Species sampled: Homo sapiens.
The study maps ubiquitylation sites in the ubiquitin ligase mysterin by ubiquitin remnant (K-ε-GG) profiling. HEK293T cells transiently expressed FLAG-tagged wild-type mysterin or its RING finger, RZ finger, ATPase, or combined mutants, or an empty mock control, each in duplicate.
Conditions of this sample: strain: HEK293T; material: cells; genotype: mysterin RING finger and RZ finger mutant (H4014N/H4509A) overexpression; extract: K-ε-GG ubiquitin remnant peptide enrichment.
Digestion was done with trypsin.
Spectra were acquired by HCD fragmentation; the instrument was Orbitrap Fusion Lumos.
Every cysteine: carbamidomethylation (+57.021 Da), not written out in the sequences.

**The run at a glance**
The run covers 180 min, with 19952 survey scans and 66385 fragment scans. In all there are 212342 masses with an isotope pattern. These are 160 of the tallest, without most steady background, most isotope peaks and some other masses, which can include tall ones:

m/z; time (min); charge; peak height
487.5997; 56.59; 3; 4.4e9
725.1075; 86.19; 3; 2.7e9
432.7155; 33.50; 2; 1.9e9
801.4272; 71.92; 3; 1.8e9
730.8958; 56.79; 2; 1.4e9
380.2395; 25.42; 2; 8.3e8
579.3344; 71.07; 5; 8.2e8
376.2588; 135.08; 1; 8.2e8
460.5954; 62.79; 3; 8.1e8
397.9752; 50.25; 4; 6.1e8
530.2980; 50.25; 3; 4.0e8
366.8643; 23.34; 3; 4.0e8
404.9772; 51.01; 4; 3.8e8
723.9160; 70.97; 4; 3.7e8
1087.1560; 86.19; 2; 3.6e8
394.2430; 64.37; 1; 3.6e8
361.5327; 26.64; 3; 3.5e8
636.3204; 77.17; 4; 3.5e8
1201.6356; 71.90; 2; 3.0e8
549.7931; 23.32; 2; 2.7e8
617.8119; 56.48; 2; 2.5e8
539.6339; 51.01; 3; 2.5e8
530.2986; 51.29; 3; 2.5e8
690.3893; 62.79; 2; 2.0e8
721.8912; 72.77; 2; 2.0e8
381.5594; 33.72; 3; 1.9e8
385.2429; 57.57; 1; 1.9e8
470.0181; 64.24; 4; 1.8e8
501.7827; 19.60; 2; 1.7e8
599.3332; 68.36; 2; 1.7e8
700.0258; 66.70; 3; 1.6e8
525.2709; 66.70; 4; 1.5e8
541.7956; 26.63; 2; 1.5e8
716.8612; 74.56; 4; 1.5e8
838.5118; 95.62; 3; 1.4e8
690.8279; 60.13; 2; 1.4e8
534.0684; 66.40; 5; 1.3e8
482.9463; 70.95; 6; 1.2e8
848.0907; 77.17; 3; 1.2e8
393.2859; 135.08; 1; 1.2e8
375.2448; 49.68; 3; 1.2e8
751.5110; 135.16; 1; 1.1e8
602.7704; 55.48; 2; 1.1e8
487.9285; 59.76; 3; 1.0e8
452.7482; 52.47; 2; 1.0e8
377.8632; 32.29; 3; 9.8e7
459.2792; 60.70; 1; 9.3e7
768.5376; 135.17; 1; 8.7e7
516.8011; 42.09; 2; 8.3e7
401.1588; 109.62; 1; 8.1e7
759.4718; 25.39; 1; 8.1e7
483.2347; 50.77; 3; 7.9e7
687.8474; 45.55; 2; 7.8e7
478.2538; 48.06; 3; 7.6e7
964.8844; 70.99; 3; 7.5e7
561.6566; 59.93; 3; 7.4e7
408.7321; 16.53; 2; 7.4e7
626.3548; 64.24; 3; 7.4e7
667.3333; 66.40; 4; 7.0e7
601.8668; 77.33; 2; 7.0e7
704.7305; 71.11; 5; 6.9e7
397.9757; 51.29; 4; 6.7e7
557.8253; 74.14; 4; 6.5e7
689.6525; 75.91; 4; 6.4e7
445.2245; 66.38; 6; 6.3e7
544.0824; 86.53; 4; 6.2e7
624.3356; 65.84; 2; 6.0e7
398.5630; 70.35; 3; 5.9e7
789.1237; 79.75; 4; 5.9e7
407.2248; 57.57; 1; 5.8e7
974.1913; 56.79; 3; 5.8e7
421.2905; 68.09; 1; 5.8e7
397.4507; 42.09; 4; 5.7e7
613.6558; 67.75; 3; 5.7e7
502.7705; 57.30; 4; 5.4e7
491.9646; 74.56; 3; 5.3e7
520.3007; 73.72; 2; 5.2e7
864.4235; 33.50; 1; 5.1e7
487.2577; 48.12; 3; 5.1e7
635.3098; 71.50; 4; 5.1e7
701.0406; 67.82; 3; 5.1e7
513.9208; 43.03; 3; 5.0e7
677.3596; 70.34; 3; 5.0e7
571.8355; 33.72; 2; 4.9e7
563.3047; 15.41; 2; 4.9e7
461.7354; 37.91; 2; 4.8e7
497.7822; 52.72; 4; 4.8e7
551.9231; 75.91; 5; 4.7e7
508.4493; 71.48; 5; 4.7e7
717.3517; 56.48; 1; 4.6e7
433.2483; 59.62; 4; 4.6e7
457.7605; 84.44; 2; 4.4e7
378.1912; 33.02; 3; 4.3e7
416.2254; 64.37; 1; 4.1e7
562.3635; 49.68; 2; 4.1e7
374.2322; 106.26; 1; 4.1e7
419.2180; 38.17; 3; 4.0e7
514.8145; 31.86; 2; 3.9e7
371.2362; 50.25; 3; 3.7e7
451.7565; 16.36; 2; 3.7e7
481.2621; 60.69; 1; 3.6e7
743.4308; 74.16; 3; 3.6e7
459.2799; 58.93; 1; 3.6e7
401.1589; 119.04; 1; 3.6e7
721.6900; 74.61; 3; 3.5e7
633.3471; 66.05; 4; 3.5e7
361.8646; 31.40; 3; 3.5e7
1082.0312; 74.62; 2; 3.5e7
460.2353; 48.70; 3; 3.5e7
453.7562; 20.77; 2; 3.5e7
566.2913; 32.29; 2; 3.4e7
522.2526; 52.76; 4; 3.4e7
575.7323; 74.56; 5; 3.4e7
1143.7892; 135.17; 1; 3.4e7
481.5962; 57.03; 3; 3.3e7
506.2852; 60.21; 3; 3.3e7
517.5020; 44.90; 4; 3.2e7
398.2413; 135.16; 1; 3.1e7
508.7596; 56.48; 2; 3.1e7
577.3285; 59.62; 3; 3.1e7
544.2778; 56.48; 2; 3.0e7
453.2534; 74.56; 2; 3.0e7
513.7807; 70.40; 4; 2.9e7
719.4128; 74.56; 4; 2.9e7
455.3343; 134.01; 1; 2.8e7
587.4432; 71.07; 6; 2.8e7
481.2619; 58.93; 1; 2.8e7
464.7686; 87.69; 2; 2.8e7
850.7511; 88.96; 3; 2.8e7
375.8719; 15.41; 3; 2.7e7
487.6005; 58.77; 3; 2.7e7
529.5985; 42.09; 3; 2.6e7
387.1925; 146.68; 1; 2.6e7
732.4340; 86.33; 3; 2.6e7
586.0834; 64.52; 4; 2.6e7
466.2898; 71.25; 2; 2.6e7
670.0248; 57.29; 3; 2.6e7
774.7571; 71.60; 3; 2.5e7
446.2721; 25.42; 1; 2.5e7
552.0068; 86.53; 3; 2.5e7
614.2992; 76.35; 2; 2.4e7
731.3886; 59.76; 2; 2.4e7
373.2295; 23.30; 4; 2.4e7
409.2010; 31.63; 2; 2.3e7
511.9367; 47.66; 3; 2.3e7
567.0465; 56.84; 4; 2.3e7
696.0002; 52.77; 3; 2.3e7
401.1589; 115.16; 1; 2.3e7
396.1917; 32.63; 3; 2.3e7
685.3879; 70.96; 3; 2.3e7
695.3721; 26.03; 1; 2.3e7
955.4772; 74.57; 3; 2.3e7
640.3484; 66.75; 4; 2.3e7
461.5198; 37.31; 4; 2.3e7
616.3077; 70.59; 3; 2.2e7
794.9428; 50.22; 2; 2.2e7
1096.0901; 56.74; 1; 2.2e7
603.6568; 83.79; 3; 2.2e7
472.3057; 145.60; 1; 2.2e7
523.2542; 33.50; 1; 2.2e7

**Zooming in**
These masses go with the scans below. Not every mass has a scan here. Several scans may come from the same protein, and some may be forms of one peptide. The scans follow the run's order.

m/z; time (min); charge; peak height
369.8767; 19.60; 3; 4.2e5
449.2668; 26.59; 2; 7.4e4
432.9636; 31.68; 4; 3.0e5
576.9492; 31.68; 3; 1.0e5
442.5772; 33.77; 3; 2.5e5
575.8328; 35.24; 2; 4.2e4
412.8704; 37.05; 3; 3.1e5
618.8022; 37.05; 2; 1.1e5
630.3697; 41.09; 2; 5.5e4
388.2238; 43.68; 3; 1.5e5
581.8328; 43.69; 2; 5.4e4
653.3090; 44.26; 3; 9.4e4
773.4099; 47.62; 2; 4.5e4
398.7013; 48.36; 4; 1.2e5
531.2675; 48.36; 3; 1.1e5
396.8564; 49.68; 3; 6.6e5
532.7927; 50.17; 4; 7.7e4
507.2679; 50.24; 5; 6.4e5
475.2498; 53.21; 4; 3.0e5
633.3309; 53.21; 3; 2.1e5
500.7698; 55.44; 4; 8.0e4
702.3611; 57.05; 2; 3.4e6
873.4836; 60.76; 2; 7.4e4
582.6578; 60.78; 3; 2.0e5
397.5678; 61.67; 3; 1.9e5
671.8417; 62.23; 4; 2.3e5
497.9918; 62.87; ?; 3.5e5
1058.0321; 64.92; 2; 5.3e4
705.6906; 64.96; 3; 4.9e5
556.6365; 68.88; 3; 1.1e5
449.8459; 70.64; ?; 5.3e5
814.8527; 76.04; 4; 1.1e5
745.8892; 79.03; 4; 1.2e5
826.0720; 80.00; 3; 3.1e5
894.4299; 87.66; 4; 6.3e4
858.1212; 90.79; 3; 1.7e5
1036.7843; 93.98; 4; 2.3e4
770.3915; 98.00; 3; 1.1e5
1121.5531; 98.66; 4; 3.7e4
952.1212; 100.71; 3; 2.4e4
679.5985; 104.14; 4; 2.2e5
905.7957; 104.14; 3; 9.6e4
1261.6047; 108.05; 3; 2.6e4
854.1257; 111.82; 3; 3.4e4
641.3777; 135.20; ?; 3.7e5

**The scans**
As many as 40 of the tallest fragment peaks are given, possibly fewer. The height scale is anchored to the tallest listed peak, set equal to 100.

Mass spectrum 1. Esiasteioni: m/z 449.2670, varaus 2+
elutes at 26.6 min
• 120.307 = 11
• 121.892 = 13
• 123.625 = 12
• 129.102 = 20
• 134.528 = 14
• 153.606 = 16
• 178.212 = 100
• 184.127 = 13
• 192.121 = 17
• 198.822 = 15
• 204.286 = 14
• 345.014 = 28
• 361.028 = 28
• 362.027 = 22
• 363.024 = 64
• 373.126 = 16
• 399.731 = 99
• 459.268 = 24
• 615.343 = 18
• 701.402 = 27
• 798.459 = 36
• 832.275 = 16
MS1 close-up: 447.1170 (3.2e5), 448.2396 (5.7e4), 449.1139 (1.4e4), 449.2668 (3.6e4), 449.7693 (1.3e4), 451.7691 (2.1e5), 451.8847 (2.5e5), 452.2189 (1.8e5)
Identified fragments: 459.27 -> y4; 701.40 -> y5; 798.46 -> y6; 399.73 -> y6++
Best candidate: VPK[GG]VGQR (very high)
Protein: Phosphatidylinositol 4-kinase type 2-alpha (PI4K2A, Q9BTU6)

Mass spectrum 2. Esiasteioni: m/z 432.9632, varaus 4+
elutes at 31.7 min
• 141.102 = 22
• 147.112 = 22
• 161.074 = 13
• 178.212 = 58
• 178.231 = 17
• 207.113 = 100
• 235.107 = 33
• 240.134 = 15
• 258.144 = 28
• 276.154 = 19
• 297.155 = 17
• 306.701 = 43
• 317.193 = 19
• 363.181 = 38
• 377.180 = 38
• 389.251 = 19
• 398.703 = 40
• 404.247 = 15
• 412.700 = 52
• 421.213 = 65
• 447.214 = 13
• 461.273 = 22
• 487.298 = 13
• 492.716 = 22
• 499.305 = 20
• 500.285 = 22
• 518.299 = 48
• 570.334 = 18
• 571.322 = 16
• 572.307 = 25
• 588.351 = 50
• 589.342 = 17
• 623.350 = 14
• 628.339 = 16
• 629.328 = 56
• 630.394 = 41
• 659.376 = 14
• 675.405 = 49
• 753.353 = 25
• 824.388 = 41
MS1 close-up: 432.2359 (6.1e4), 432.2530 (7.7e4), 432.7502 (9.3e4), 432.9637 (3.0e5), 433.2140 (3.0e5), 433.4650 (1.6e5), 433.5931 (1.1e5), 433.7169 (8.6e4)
Identified fragments: 147.11 -> y1; 276.15 -> y2; 518.30 -> y3; 421.21 -> y10+++; 753.35 -> b7; 377.18 -> b7++; 824.39 -> b8; 412.70 -> b8++; 492.72 -> b9++; 258.14 -> y2-H2O; 500.29 -> y3-H2O; 628.34 -> y4-H2O; 629.33 -> y4-NH3
Best candidate: DKSHEGVACVQK[GG]EK (very high)
Protein: E3 SUMO-protein ligase ZNF451 (ZNF451, Q9Y4E5)

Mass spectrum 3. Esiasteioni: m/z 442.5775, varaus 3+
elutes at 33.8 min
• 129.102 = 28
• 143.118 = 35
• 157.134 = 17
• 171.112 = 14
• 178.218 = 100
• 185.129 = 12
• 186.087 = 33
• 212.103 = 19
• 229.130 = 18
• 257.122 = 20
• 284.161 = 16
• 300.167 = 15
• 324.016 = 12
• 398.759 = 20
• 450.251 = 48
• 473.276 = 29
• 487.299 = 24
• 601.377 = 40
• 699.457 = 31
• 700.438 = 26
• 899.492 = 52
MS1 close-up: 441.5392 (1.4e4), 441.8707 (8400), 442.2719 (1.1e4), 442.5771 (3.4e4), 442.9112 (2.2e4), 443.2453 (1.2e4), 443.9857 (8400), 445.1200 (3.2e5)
Identified fragments: 473.28 -> y5; 899.49 -> y8; 450.25 -> y8++; 171.11 -> b2; 129.10 -> y1-H2O; 143.12 -> a2; 186.09 -> internal-AGG; 257.12 -> internal-AGGA
Best candidate: VAGGAAPSK[GG]PASAK (low)
Protein: Nucleolar and coiled-body phosphoprotein 1 (NOLC1, Q14978), if the peptide is right

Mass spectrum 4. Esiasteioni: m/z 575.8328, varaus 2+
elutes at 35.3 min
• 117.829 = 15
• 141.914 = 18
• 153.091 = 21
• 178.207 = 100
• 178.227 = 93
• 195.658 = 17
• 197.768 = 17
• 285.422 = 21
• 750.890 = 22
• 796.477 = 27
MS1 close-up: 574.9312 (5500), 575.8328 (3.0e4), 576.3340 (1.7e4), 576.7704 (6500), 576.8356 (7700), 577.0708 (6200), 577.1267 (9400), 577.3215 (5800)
Identified fragments: 796.48 -> y7
Best candidate: SPAVK[GG]PAAAPK (low); else SPAVKPAAAPK[GG] (very low)
Protein: Nucleolar and coiled-body phosphoprotein 1 (NOLC1, Q14978), if the peptide is right

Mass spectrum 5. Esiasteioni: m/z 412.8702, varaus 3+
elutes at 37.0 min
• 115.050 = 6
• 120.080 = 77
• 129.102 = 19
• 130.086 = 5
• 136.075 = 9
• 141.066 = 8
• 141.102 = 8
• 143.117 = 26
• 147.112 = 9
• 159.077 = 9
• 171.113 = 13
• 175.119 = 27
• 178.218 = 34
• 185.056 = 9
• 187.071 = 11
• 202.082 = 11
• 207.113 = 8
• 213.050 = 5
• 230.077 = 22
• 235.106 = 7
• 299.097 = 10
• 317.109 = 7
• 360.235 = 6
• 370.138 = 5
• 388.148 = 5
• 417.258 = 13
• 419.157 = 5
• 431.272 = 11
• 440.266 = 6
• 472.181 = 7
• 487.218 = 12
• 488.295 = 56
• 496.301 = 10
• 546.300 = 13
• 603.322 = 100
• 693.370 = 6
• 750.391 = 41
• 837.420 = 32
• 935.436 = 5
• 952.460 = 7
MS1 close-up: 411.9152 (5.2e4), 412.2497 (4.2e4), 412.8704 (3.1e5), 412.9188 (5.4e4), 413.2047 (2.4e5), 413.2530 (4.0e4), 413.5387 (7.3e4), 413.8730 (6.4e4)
Identified fragments: 175.12 -> y1; 417.26 -> y2; 488.30 -> y3; 603.32 -> y4; 750.39 -> y5; 837.42 -> y6; 171.11 -> b2; 487.22 -> b5; 143.12 -> a2; 159.08 -> internal-AD-CO; 187.07 -> internal-AD; 202.08 -> internal-NS; 207.11 -> internal-SF-CO; 230.08 -> internal-DN; 235.11 -> internal-SF; 299.10 -> internal-DNS-H2O; 317.11 -> internal-DNS; 388.15 -> internal-ADNS; 120.08 -> immonium F
Best candidate: VADNSFDAK[GG]R (very high)
Protein: Nucleolar and coiled-body phosphoprotein 1 (NOLC1, Q14978)

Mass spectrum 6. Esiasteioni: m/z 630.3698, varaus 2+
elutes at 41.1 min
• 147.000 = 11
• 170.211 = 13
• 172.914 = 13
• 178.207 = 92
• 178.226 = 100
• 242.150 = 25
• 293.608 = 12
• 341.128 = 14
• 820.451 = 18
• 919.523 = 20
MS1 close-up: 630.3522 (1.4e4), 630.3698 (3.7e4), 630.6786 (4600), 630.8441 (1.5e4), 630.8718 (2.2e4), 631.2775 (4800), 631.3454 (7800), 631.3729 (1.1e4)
Identified fragments: 820.45 -> y7; 919.52 -> y8; 242.15 -> b3
Best candidate: AAVVVSK[GG]SGSLK (moderate); else AAVVVSKSGSLK[GG] (very low)
Protein: Nucleolar and coiled-body phosphoprotein 1 (NOLC1, Q14978)

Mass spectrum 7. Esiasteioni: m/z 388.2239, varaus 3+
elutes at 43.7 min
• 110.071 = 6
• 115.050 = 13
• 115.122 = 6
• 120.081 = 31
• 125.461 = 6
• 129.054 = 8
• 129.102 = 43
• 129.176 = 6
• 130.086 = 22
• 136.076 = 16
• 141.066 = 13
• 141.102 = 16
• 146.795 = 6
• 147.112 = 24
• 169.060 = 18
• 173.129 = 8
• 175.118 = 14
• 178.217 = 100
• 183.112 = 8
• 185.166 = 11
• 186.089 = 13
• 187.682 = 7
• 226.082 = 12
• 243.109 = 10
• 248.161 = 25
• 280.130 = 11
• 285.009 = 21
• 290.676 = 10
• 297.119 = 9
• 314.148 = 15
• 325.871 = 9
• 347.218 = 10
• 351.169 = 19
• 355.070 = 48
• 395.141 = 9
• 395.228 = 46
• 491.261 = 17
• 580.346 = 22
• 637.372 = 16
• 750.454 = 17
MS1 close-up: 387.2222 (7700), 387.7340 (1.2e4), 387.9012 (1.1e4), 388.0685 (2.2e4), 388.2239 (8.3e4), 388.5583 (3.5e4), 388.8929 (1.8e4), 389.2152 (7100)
Identified fragments: 147.11 -> y1; 248.16 -> y2; 395.23 -> y3; 637.37 -> y4; 750.45 -> y5; 186.09 -> b2; 314.15 -> b3; 129.10 -> y1-H2O; 130.09 -> y1-NH3; 169.06 -> b2-NH3; 297.12 -> b3-NH3; 491.26 -> internal-K[GG]FT; 120.08 -> immonium F
Best candidate: ANQVLK[GG]FTK (very high)
Protein: Nucleolar and coiled-body phosphoprotein 1 (NOLC1, Q14978)

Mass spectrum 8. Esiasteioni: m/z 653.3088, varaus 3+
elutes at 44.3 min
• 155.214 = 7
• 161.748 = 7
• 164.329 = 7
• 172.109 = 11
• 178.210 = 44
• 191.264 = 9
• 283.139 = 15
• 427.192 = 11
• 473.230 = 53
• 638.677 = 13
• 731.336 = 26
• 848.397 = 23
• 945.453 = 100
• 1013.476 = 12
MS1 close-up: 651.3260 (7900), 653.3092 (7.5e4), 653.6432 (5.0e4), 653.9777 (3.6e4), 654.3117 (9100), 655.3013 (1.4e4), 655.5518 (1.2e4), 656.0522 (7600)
Identified fragments: 848.40 -> y8; 945.45 -> y9; 473.23 -> y9++; 731.34 -> b6; 1013.48 -> b9; 427.19 -> b3-H2O; 283.14 -> internal-PGQ
Best candidate: DSK[GG]SQAPGQPGASQWGSR (low)
Protein: DAZ-associated protein 1 (DAZAP1, Q96EP5), if the peptide is right

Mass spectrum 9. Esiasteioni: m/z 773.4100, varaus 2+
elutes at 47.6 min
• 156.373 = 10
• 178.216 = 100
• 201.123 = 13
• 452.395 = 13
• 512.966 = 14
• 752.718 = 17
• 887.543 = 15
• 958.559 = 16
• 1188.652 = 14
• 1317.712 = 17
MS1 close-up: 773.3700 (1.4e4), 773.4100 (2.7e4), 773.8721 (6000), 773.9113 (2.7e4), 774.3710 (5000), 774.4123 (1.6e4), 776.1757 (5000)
Identified fragments: 887.54 -> y7; 958.56 -> y8; 1188.65 -> y10; 1317.71 -> y11; 201.12 -> a2
Best candidate: EVEETATAK[GG]NVLK (moderate); else EVEETATAKNVLK[GG] (very low)
Protein: Condensin complex subunit 3 (NCAPG, Q9BPX3)

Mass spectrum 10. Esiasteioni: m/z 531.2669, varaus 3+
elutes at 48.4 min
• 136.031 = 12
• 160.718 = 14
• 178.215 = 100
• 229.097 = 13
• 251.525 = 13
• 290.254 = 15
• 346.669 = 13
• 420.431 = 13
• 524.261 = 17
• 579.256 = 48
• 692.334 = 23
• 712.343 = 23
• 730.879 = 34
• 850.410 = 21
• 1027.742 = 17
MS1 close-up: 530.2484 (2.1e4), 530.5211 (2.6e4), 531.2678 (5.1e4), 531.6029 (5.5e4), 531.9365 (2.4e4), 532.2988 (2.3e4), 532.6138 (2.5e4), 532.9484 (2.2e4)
Identified fragments: 579.26 -> y5; 692.33 -> y6; 346.67 -> y6++; 850.41 -> y8; 730.88 -> y13++; 229.10 -> b2
Best candidate: MPGLK[GG]TGTINCGTK (high)
Protein: E3 SUMO-protein ligase ZNF451 (ZNF451, Q9Y4E5)

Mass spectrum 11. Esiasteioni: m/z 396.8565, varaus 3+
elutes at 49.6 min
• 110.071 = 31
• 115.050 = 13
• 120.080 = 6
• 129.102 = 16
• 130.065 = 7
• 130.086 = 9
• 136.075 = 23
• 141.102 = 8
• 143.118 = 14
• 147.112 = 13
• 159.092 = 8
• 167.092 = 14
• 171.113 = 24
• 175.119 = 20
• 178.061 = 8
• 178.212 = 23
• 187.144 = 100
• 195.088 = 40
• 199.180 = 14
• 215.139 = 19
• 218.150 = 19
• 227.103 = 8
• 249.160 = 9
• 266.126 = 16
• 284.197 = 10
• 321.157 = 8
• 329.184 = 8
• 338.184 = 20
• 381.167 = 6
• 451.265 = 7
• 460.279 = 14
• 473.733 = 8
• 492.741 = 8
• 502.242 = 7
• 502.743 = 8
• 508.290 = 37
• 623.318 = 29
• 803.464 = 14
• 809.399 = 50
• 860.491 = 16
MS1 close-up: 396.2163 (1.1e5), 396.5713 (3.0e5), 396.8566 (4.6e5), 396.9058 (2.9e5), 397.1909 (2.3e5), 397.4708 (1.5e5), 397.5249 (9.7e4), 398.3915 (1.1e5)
Identified fragments: none
Best candidate: not identified

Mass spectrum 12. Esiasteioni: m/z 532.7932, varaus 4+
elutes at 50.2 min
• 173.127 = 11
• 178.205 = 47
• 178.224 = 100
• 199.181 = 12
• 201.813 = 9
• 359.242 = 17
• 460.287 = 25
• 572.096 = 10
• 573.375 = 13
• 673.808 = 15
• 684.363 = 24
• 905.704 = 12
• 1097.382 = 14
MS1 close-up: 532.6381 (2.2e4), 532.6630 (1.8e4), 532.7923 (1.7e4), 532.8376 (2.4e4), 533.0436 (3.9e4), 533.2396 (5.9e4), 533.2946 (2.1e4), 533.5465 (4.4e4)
Identified fragments: 359.24 -> y3; 460.29 -> y4; 573.38 -> y5
Best candidate: KDHIDYQK[GG]DKVALTLAR (very low); else K[GG]DHIDYQKDKVALTLAR (very low); else KDHIDYQKDK[GG]VALTLAR (very low)
Protein: E3 SUMO-protein ligase ZNF451 (ZNF451, Q9Y4E5), if the peptide is right

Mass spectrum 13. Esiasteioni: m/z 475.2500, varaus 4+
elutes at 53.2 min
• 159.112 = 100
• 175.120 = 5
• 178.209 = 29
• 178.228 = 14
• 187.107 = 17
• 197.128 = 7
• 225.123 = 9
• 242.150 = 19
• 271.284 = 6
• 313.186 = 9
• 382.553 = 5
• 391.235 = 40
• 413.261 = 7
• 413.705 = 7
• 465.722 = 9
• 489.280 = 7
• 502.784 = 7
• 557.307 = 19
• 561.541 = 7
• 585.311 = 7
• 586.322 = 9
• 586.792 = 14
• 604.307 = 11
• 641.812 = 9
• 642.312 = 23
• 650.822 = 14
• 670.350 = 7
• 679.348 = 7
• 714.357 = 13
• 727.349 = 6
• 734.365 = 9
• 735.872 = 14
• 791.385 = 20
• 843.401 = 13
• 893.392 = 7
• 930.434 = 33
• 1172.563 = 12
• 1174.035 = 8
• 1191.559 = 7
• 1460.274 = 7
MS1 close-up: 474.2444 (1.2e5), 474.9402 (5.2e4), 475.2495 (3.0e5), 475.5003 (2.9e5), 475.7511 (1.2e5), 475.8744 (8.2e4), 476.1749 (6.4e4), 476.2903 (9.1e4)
Identified fragments: 391.24 -> y3; 585.31 -> y5; 714.36 -> y6; 843.40 -> y7; 930.43 -> y8; 465.72 -> y8++; 1172.56 -> y9; 586.79 -> y9++; 650.82 -> y10++; 735.87 -> y12++; 187.11 -> b2; 641.81 -> y10-H2O++; 642.31 -> y10-NH3++; 727.35 -> y12-NH3++; 791.39 -> y13-NH3++; 159.11 -> a2; 242.15 -> internal-IQ; 313.19 -> internal-IQA; 557.31 -> internal-VQK[GG]S
Best candidate: SVIQAVQK[GG]SEEGHPFK (very high)
Protein: Reticulon-3 (RTN3, O95197)

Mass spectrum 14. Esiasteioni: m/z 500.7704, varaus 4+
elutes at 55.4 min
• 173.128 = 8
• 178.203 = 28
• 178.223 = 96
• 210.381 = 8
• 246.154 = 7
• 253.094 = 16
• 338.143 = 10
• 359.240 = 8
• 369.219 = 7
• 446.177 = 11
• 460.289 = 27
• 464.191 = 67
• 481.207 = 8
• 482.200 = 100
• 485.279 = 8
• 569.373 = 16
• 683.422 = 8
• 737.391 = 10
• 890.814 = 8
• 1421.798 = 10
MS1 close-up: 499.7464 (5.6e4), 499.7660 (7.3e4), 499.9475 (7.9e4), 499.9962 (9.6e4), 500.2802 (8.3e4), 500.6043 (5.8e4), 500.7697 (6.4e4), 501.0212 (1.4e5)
Identified fragments: 246.15 -> y2; 359.24 -> y3; 460.29 -> y4; 253.09 -> b2; 481.21 -> b4
Best candidate: DHIDYQK[GG]DKVALTLAR (low); else DHIDYQKDK[GG]VALTLAR (low)
Protein: E3 SUMO-protein ligase ZNF451 (ZNF451, Q9Y4E5)

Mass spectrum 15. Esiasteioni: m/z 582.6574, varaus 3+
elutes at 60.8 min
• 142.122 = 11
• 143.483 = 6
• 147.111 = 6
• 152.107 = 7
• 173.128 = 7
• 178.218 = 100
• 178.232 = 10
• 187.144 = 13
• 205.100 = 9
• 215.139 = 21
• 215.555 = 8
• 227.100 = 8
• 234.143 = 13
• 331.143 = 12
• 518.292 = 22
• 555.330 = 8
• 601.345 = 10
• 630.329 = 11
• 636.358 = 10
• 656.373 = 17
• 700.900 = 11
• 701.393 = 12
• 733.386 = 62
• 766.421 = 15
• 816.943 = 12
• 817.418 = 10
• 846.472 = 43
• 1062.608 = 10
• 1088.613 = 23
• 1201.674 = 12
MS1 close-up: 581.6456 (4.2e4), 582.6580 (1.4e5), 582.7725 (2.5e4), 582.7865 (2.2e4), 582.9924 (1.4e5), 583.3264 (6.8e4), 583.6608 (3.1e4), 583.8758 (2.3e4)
Identified fragments: 147.11 -> y1; 234.14 -> y2; 518.29 -> y5; 733.39 -> y7; 846.47 -> y8; 1088.61 -> y9; 1201.67 -> y10; 601.35 -> y10++; 700.90 -> y12++; 766.42 -> y13++; 816.94 -> y14++; 215.14 -> b2; 656.37 -> y11-H2O++; 187.14 -> a2; 331.14 -> internal-MAQ
Best candidate: LTMAQLK[GG]ISQGNISK (very high)
Protein: Signal recognition particle subunit SRP72 (SRP72, O76094)

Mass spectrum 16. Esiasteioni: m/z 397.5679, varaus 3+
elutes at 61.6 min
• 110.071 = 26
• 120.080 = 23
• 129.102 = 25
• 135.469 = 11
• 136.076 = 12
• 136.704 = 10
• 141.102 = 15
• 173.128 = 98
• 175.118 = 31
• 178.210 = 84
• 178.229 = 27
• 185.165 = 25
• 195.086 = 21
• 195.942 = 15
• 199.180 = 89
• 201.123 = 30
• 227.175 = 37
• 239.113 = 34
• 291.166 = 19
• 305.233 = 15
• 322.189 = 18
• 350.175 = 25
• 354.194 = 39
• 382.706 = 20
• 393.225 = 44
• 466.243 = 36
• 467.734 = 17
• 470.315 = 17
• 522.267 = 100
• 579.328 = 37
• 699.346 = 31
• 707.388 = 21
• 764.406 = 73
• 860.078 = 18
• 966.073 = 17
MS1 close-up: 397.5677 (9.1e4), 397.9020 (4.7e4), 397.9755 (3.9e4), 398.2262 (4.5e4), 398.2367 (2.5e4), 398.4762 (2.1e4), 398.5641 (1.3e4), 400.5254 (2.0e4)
Identified fragments: 175.12 -> y1; 322.19 -> y2; 393.23 -> y3; 522.27 -> y4; 764.41 -> y5; 382.71 -> y5++; 227.18 -> b2; 199.18 -> a2; 120.08 -> immonium F
Best candidate: LLSIK[GG]EAFR (very high)
Protein: Condensin complex subunit 3 (NCAPG, Q9BPX3)

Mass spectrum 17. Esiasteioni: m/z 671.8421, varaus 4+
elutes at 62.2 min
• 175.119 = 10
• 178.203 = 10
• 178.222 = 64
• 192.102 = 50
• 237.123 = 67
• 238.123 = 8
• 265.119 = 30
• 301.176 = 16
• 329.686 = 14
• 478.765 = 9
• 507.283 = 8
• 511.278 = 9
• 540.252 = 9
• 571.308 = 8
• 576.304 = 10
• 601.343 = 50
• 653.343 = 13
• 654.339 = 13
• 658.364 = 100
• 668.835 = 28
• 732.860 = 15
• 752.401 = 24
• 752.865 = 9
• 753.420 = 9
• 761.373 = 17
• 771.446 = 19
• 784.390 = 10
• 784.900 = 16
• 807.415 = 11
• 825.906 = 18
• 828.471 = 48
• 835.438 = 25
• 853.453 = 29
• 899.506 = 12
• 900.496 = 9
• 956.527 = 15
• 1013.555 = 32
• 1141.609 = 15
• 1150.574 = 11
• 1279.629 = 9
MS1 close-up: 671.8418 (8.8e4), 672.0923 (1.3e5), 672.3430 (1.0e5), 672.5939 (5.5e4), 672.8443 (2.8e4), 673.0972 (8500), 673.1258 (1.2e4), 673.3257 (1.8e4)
Identified fragments: 175.12 -> y1; 601.34 -> y4; 301.18 -> y4++; 658.36 -> y5; 329.69 -> y5++; 771.45 -> y6; 828.47 -> y7; 899.51 -> y8; 956.53 -> y9; 478.77 -> y9++; 1013.56 -> y10; 507.28 -> y10++; 1141.61 -> y12; 571.31 -> y12++; 784.39 -> y16++; 807.42 -> y24+++; 265.12 -> b2; 825.91 -> y17-H2O++; 237.12 -> a2; 653.34 -> internal-PAYAHL
Best candidate: YTPAYAHLVTPAEEGAGGAGLGPSK[GG]R (high)
Protein: Peroxisomal targeting signal 1 receptor (PEX5, P50542)

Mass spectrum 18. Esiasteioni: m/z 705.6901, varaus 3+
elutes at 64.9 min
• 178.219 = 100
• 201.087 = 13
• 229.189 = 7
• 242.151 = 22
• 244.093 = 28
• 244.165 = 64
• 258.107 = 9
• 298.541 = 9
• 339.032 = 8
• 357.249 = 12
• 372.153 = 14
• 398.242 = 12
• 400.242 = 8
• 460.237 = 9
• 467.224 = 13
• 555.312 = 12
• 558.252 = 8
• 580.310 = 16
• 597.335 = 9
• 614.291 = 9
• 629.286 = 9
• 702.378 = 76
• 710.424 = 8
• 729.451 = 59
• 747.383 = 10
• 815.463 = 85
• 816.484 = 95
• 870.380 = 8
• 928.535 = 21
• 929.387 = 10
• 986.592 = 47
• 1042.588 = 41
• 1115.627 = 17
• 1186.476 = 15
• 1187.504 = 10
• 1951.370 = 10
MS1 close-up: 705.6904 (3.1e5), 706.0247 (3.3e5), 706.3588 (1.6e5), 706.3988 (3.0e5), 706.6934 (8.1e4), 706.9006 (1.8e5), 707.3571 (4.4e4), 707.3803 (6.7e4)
Identified fragments: 244.17 -> y2; 357.25 -> y3; 729.45 -> y7; 816.48 -> y8; 986.59 -> y10; 1115.63 -> y11; 244.09 -> b2; 372.15 -> b3; 614.29 -> b4; 929.39 -> b7; 201.09 -> internal-AE; 258.11 -> internal-AEG; 558.25 -> internal-K[GG]DAE
Best candidate: DQQK[GG]DAEAEGLSGTTLLPK (very high)
Protein: Prenylated Rab acceptor protein 1 (RABAC1, Q9UI14)
Probable second peptide in the scan: GALQNIIPASTGAAK [z=2] - 242.15 -> b3; 597.34 -> b6; 702.38 -> y8; 710.42 -> b7; 815.46 -> y9; 1042.59 -> y11

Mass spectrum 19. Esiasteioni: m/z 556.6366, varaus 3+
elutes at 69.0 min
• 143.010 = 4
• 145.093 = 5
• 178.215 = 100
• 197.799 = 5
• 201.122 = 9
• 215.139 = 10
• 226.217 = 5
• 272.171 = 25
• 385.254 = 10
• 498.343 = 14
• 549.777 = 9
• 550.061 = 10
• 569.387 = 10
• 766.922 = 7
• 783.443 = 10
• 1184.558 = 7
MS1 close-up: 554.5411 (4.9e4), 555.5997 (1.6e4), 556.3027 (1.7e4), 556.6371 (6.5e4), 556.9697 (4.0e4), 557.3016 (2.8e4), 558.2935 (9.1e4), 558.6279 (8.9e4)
Identified fragments: 272.17 -> y2; 385.25 -> y3; 498.34 -> y4; 569.39 -> y5; 215.14 -> a2
Best candidate: ELGLEK[GG]EDAALLPR (high)
Protein: Killer cell lectin-like receptor subfamily G member 2 (KLRG2, A4D1S0)

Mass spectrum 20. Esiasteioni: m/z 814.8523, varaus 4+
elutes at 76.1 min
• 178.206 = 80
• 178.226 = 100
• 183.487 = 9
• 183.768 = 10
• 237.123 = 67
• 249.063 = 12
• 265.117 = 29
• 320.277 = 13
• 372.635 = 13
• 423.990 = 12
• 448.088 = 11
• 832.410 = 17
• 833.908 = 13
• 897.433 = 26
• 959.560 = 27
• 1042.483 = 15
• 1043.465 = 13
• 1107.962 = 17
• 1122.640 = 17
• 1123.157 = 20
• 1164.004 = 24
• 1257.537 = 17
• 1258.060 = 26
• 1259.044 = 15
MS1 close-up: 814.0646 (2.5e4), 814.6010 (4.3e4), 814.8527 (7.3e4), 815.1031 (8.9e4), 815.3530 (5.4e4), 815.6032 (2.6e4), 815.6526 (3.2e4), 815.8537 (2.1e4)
Identified fragments: none
Best candidate: unidentified

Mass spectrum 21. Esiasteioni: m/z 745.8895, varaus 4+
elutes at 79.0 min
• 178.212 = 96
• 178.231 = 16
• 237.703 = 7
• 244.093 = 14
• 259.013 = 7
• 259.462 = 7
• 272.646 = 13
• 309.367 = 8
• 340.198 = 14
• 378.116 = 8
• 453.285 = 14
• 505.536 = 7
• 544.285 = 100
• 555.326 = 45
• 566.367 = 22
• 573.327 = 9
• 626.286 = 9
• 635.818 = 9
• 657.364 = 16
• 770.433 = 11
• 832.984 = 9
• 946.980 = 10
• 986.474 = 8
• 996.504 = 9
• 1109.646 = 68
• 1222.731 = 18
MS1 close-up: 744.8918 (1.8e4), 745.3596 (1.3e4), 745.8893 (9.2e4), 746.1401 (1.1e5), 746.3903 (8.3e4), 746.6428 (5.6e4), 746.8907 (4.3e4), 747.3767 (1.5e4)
Identified fragments: 544.29 -> y6; 272.65 -> y6++; 657.36 -> y7; 1109.65 -> y10; 555.33 -> y10++; 1222.73 -> y11; 244.09 -> b2; 340.20 -> internal-PK[GG]; 453.29 -> internal-LPK[GG]; 566.37 -> internal-LLPK[GG]
Best candidate: DQQK[GG]DAEAEGLSGTTLLPK[GG]LIPSGAGR (very low)
Protein: Prenylated Rab acceptor protein 1 (RABAC1, Q9UI14), if the peptide is right

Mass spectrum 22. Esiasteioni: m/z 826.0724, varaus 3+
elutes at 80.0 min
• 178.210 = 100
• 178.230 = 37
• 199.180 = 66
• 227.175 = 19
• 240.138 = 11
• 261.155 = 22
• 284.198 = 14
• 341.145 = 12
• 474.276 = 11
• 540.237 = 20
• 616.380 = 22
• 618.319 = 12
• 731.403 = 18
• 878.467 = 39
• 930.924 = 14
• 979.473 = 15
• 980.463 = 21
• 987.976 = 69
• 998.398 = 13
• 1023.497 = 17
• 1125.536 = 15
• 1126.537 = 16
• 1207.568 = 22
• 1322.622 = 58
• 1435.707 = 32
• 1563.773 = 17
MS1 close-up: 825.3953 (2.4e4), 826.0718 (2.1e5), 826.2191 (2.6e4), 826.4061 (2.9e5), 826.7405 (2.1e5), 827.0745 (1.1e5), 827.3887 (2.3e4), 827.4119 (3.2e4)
Identified fragments: 261.16 -> y2; 616.38 -> y4; 731.40 -> y5; 878.47 -> y6; 1322.62 -> y10; 1435.71 -> y11; 1563.77 -> y12; 987.98 -> y16++; 1125.54 -> y19++; 227.18 -> b2; 284.20 -> b3; 930.92 -> y15-NH3++; 979.47 -> y16-NH3++; 1023.50 -> b10-H2O; 199.18 -> a2; 341.15 -> internal-PEN
Best candidate: LLGSMPENAQIDDDVFDK[GG]INK (very high)
Protein: Condensin complex subunit 3 (NCAPG, Q9BPX3)

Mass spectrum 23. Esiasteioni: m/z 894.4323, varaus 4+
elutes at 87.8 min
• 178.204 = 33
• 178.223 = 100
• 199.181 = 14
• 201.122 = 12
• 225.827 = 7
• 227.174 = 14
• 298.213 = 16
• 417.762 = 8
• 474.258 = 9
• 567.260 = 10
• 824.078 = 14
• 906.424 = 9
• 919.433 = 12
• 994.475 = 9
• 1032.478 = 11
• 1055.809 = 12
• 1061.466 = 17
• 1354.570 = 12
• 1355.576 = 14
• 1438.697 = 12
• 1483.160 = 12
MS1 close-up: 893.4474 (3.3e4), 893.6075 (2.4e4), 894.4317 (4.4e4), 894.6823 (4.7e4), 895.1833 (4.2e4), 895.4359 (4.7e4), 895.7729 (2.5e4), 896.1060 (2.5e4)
Identified fragments: 474.26 -> y4; 1354.57 -> y11; 227.17 -> b2; 298.21 -> b3; 199.18 -> a2; 1355.58 -> y11 M+1
Best candidate: LIALSIDSVEDHLAWSK[GG]DINAYNCEEPTEK (low)
Protein: Peroxiredoxin-6 (PRDX6, P30041), if the peptide is right

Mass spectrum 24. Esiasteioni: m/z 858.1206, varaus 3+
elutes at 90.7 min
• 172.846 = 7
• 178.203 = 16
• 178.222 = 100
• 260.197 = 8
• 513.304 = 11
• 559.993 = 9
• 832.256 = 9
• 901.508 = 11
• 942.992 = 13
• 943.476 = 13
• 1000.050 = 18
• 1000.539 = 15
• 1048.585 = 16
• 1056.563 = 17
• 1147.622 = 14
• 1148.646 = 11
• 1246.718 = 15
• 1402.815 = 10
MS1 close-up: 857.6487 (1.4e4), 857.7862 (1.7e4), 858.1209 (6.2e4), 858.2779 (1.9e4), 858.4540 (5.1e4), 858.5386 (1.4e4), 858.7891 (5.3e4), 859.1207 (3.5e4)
Identified fragments: 260.20 -> y2; 901.51 -> y7; 1048.59 -> y8; 1246.72 -> y10; 1402.82 -> y12
Best candidate: GMSLNLEPDNVGVVVFGNDK[GG]LIK (low)
Protein: ATP synthase F(1) complex subunit alpha, mitochondrial (ATP5F1A, P25705), if the peptide is right

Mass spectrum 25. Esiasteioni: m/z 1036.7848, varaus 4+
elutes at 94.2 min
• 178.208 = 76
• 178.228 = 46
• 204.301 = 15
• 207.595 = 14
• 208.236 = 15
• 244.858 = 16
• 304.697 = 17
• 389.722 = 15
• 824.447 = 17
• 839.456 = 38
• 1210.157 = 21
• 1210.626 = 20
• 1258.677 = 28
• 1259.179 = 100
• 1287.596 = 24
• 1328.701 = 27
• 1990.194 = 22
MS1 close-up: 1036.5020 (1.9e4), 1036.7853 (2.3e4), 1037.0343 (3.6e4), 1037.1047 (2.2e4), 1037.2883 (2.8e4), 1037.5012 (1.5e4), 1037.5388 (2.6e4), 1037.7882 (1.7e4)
Identified fragments: 839.46 -> y14++; 1210.16 -> y21++; 1258.68 -> y22++; 1287.60 -> b13
Best candidate: AFGPSETNESPAVVLEPPVVSMEVSEPHILETLKPATK[GG] (very low); else AFGPSETNESPAVVLEPPVVSMEVSEPHILETLK[GG]PATK (very low)
Protein: Protein SON (SON, P18583), if the peptide is right

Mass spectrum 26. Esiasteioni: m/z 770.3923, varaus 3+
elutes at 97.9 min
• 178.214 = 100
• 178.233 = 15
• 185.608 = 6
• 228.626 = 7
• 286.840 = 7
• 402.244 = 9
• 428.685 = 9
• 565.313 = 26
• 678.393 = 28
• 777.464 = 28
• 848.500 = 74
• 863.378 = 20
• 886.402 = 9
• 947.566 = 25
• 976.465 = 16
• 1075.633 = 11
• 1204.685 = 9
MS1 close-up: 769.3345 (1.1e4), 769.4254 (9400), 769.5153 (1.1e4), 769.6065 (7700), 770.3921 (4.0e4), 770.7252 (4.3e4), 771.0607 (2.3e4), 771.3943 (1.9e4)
Identified fragments: 402.24 -> y4; 565.31 -> y5; 678.39 -> y6; 777.46 -> y7; 848.50 -> y8; 947.57 -> y9; 1075.63 -> y10; 1204.69 -> y11; 863.38 -> b8; 976.47 -> b9
Best candidate: QGQYSPMAIEEQVAVIYAGVR (very high)
Protein: ATP synthase F(1) complex subunit alpha, mitochondrial (ATP5F1A, P25705)

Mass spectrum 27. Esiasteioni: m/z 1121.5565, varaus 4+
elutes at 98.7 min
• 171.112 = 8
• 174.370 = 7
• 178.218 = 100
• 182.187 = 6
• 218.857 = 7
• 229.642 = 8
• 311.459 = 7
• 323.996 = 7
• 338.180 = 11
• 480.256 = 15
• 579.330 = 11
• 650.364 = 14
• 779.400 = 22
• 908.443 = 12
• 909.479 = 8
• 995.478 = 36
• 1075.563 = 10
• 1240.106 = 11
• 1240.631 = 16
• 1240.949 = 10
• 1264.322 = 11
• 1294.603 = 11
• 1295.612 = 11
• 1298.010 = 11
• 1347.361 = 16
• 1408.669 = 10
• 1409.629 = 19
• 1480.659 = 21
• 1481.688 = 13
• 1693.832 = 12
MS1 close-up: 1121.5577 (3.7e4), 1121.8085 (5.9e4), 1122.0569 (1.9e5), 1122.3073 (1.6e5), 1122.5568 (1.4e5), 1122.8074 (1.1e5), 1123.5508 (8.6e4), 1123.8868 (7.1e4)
Identified fragments: 338.18 -> y2; 480.26 -> y4; 579.33 -> y5; 650.36 -> y6; 779.40 -> y7; 908.44 -> y8; 995.48 -> y9; 1294.60 -> y12; 1408.67 -> y13; 1693.83 -> y16; 171.11 -> b2; 1295.61 -> y12 M+1
Best candidate: AVDCFTAALSVRPNDYLLWNK[GG]LGATLANGNQSEEAVAAYR (high)
Protein: Peroxisomal targeting signal 1 receptor (PEX5, P50542)

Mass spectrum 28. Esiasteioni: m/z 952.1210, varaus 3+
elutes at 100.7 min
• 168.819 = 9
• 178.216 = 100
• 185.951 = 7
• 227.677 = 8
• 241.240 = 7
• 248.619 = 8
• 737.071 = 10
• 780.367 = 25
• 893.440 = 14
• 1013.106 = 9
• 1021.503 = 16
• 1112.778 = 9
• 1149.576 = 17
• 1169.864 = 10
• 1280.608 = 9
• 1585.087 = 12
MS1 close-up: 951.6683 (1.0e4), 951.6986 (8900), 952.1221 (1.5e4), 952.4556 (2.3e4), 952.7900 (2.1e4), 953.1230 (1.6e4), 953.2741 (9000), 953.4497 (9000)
Identified fragments: 780.37 -> y6; 893.44 -> y7; 1021.50 -> y8; 1149.58 -> y9; 1280.61 -> y10
Best candidate: APQTFK[GG]MDDLLAEMQQIEQSNFR (low)
Protein: Peroxisomal targeting signal 1 receptor (PEX5, P50542), if the peptide is right

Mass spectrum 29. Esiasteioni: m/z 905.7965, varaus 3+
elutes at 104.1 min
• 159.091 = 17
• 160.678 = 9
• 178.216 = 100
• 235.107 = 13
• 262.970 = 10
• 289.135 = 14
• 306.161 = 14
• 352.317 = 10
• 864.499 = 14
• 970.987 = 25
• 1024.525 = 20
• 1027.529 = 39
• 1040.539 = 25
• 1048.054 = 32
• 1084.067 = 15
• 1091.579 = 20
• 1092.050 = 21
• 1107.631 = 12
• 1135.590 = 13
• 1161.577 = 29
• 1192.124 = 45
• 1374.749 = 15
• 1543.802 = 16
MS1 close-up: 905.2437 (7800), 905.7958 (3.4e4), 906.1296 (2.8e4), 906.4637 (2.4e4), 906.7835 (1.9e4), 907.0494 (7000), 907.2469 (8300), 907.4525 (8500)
Identified fragments: 864.50 -> y7; 1024.53 -> y8; 1161.58 -> y9; 970.99 -> y16++; 1027.53 -> y17++; 1084.07 -> y18++; 306.16 -> a2; 159.09 -> immonium W
Best candidate: WFNTILDDSHLLVHCYLSNLVR (high)
Protein: RNA helicase aquarius (AQR, O60306)

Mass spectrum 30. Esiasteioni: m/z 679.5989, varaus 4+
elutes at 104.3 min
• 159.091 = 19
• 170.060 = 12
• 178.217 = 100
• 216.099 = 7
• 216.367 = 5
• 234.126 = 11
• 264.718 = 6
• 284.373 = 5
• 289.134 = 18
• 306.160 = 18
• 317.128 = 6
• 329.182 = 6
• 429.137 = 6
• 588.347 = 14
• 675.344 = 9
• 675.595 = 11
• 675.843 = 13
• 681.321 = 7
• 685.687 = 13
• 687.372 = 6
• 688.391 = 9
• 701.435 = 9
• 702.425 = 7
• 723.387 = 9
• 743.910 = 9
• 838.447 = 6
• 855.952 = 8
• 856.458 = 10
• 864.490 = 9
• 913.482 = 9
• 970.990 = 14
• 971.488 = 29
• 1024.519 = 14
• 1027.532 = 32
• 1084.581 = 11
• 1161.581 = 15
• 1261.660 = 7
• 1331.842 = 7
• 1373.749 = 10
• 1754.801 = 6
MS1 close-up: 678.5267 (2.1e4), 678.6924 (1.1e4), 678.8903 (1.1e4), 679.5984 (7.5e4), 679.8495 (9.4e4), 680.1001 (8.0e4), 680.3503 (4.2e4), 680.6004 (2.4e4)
Same neutral mass as scan 29, at another charge and at about the same time. Shared peaks include that scan's y7, y8, y9, y16++ and y17++.
Identified fragments: 588.35 -> y5; 701.44 -> y6; 864.49 -> y7; 1024.52 -> y8; 1161.58 -> y9; 1373.75 -> y11; 687.37 -> y11++; 743.91 -> y12++; 855.95 -> y14++; 913.48 -> y15++; 970.99 -> y16++; 1027.53 -> y17++; 306.16 -> a2; 675.34 -> parent-NH3++++; 329.18 -> internal-NTI; 159.09 -> immonium W; 675.60 -> parent-NH3++++ M+1; 675.84 -> parent-NH3++++ M+2; 856.46 -> y14++ M+1; 971.49 -> y16++ M+1
Best candidate: WFNTILDDSHLLVHCYLSNLVR (very high)
Protein: RNA helicase aquarius (AQR, O60306)

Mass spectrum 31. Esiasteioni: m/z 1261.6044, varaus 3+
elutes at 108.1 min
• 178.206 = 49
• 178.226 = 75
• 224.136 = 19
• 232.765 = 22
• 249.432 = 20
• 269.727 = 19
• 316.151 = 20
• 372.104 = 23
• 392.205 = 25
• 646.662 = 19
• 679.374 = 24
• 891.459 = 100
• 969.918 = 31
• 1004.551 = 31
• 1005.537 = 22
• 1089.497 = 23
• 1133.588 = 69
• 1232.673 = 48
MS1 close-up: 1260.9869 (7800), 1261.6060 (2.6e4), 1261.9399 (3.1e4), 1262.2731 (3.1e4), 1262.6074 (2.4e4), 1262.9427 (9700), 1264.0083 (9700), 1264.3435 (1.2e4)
Identified fragments: 679.37 -> y5; 891.46 -> y7; 1004.55 -> y8; 1133.59 -> y9; 1232.67 -> y10; 316.15 -> b3
Best candidate: SLDMEK[GG]GVENDLSYQNIEEEIVELPDLDYLR (low)
Protein: E3 SUMO-protein ligase ZNF451 (ZNF451, Q9Y4E5), if the peptide is right

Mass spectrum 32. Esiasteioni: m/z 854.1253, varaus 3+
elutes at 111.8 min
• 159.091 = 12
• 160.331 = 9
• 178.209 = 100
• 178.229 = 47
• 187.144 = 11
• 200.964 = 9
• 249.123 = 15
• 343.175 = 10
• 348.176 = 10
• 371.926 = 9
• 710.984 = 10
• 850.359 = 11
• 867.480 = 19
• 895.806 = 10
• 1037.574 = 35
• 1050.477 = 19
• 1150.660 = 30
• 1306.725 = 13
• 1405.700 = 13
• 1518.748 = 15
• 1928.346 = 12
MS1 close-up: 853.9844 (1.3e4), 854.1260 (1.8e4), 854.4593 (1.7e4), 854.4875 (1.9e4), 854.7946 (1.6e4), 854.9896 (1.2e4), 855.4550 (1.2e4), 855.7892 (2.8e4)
Identified fragments: 850.36 -> y8; 1050.48 -> y10; 1405.70 -> y12; 1518.75 -> y13; 249.12 -> a2
Best candidate: EFIGQQLILIIK[GG]SLDTSEEGGR (low)
Protein: Condensin complex subunit 3 (NCAPG, Q9BPX3), if the peptide is right

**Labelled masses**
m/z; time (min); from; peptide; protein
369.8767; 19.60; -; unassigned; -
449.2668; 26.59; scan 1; VPK[GG]VGQR; PI4K2A
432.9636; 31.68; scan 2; DKSHEGVACVQK[GG]EK; ZNF451
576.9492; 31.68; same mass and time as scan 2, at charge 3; DKSHEGVACVQK[GG]EK; ZNF451
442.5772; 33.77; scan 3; VAGGAAPSK[GG]PASAK (uncertain); NOLC1, if the peptide is right
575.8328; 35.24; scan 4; SPAVK[GG]PAAAPK (only a guess); NOLC1, if the peptide is right
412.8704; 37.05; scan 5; VADNSFDAK[GG]R; NOLC1
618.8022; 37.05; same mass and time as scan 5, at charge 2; VADNSFDAK[GG]R; NOLC1
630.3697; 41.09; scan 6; AAVVVSK[GG]SGSLK (site uncertain); NOLC1
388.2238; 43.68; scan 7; ANQVLK[GG]FTK; NOLC1
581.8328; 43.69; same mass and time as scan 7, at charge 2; ANQVLK[GG]FTK; NOLC1
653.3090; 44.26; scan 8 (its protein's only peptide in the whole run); DSK[GG]SQAPGQPGASQWGSR (uncertain); DAZAP1, if the peptide is right (rests on one peptide)
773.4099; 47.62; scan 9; EVEETATAK[GG]NVLK (site uncertain); NCAPG
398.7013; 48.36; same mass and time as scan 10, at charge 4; MPGLK[GG]TGTINCGTK; ZNF451
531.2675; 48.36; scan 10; MPGLK[GG]TGTINCGTK; ZNF451
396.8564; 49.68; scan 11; unassigned; -
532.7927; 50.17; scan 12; KDHIDYQK[GG]DKVALTLAR (only a guess); ZNF451, if the peptide is right
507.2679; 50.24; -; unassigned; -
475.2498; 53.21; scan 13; SVIQAVQK[GG]SEEGHPFK; RTN3
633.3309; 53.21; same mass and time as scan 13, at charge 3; SVIQAVQK[GG]SEEGHPFK; RTN3
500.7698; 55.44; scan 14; DHIDYQK[GG]DKVALTLAR (site uncertain); ZNF451
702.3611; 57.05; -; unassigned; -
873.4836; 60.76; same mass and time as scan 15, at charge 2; LTMAQLK[GG]ISQGNISK; SRP72
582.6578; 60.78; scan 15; LTMAQLK[GG]ISQGNISK; SRP72
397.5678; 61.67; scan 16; LLSIK[GG]EAFR; NCAPG
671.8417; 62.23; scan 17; YTPAYAHLVTPAEEGAGGAGLGPSK[GG]R; PEX5
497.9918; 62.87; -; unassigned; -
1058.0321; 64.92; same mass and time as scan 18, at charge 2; DQQK[GG]DAEAEGLSGTTLLPK; RABAC1
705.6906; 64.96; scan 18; DQQK[GG]DAEAEGLSGTTLLPK; RABAC1
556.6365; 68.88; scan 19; ELGLEK[GG]EDAALLPR; KLRG2
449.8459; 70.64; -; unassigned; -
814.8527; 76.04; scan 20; unassigned; -
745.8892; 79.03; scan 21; DQQK[GG]DAEAEGLSGTTLLPK[GG]LIPSGAGR (only a guess); RABAC1, if the peptide is right
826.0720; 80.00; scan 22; LLGSMPENAQIDDDVFDK[GG]INK; NCAPG
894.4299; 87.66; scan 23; LIALSIDSVEDHLAWSK[GG]DINAYNCEEPTEK (uncertain); PRDX6, if the peptide is right
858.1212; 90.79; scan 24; GMSLNLEPDNVGVVVFGNDK[GG]LIK (uncertain); ATP5F1A, if the peptide is right
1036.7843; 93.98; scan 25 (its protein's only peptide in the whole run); AFGPSETNESPAVVLEPPVVSMEVSEPHILETLKPATK[GG] (only a guess); SON, if the peptide is right (rests on one peptide)
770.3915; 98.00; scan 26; QGQYSPMAIEEQVAVIYAGVR; ATP5F1A
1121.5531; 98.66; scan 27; AVDCFTAALSVRPNDYLLWNK[GG]LGATLANGNQSEEAVAAYR; PEX5
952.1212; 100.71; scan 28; APQTFK[GG]MDDLLAEMQQIEQSNFR (uncertain); PEX5, if the peptide is right
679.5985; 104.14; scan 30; WFNTILDDSHLLVHCYLSNLVR; AQR
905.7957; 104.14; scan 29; WFNTILDDSHLLVHCYLSNLVR; AQR
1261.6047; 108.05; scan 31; SLDMEK[GG]GVENDLSYQNIEEEIVELPDLDYLR (uncertain); ZNF451, if the peptide is right
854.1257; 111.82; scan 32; EFIGQQLILIIK[GG]SLDTSEEGGR (uncertain); NCAPG, if the peptide is right
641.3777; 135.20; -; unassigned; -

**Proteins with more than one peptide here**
- Scans 2, 10 and 14: 3 peptides of E3 SUMO-protein ligase ZNF451 (ZNF451, Q9Y4E5). These scans cover residues 69-84, 140-153 and 453-466 of its 1061 residues. Scans 12 and 31 may belong here too.
- Scans 5, 6 and 7: 3 peptides of Nucleolar and coiled-body phosphoprotein 1 (NOLC1, Q14978). These scans cover residues 573-584, 639-648 and 658-666 of its 699 residues. Scans 3 and 4 may belong here too.
- Scans 9, 16 and 22: 3 peptides of Condensin complex subunit 3 (NCAPG, Q9BPX3). These scans cover residues 7-15, 125-145 and 682-694 of its 1015 residues. Scan 32 may belong here too.
- Scans 17 and 27: 2 peptides of Peroxisomal targeting signal 1 receptor (PEX5, P50542). These scans cover residues 432-457 and 507-546 of its 639 residues. Scan 28 may belong here too.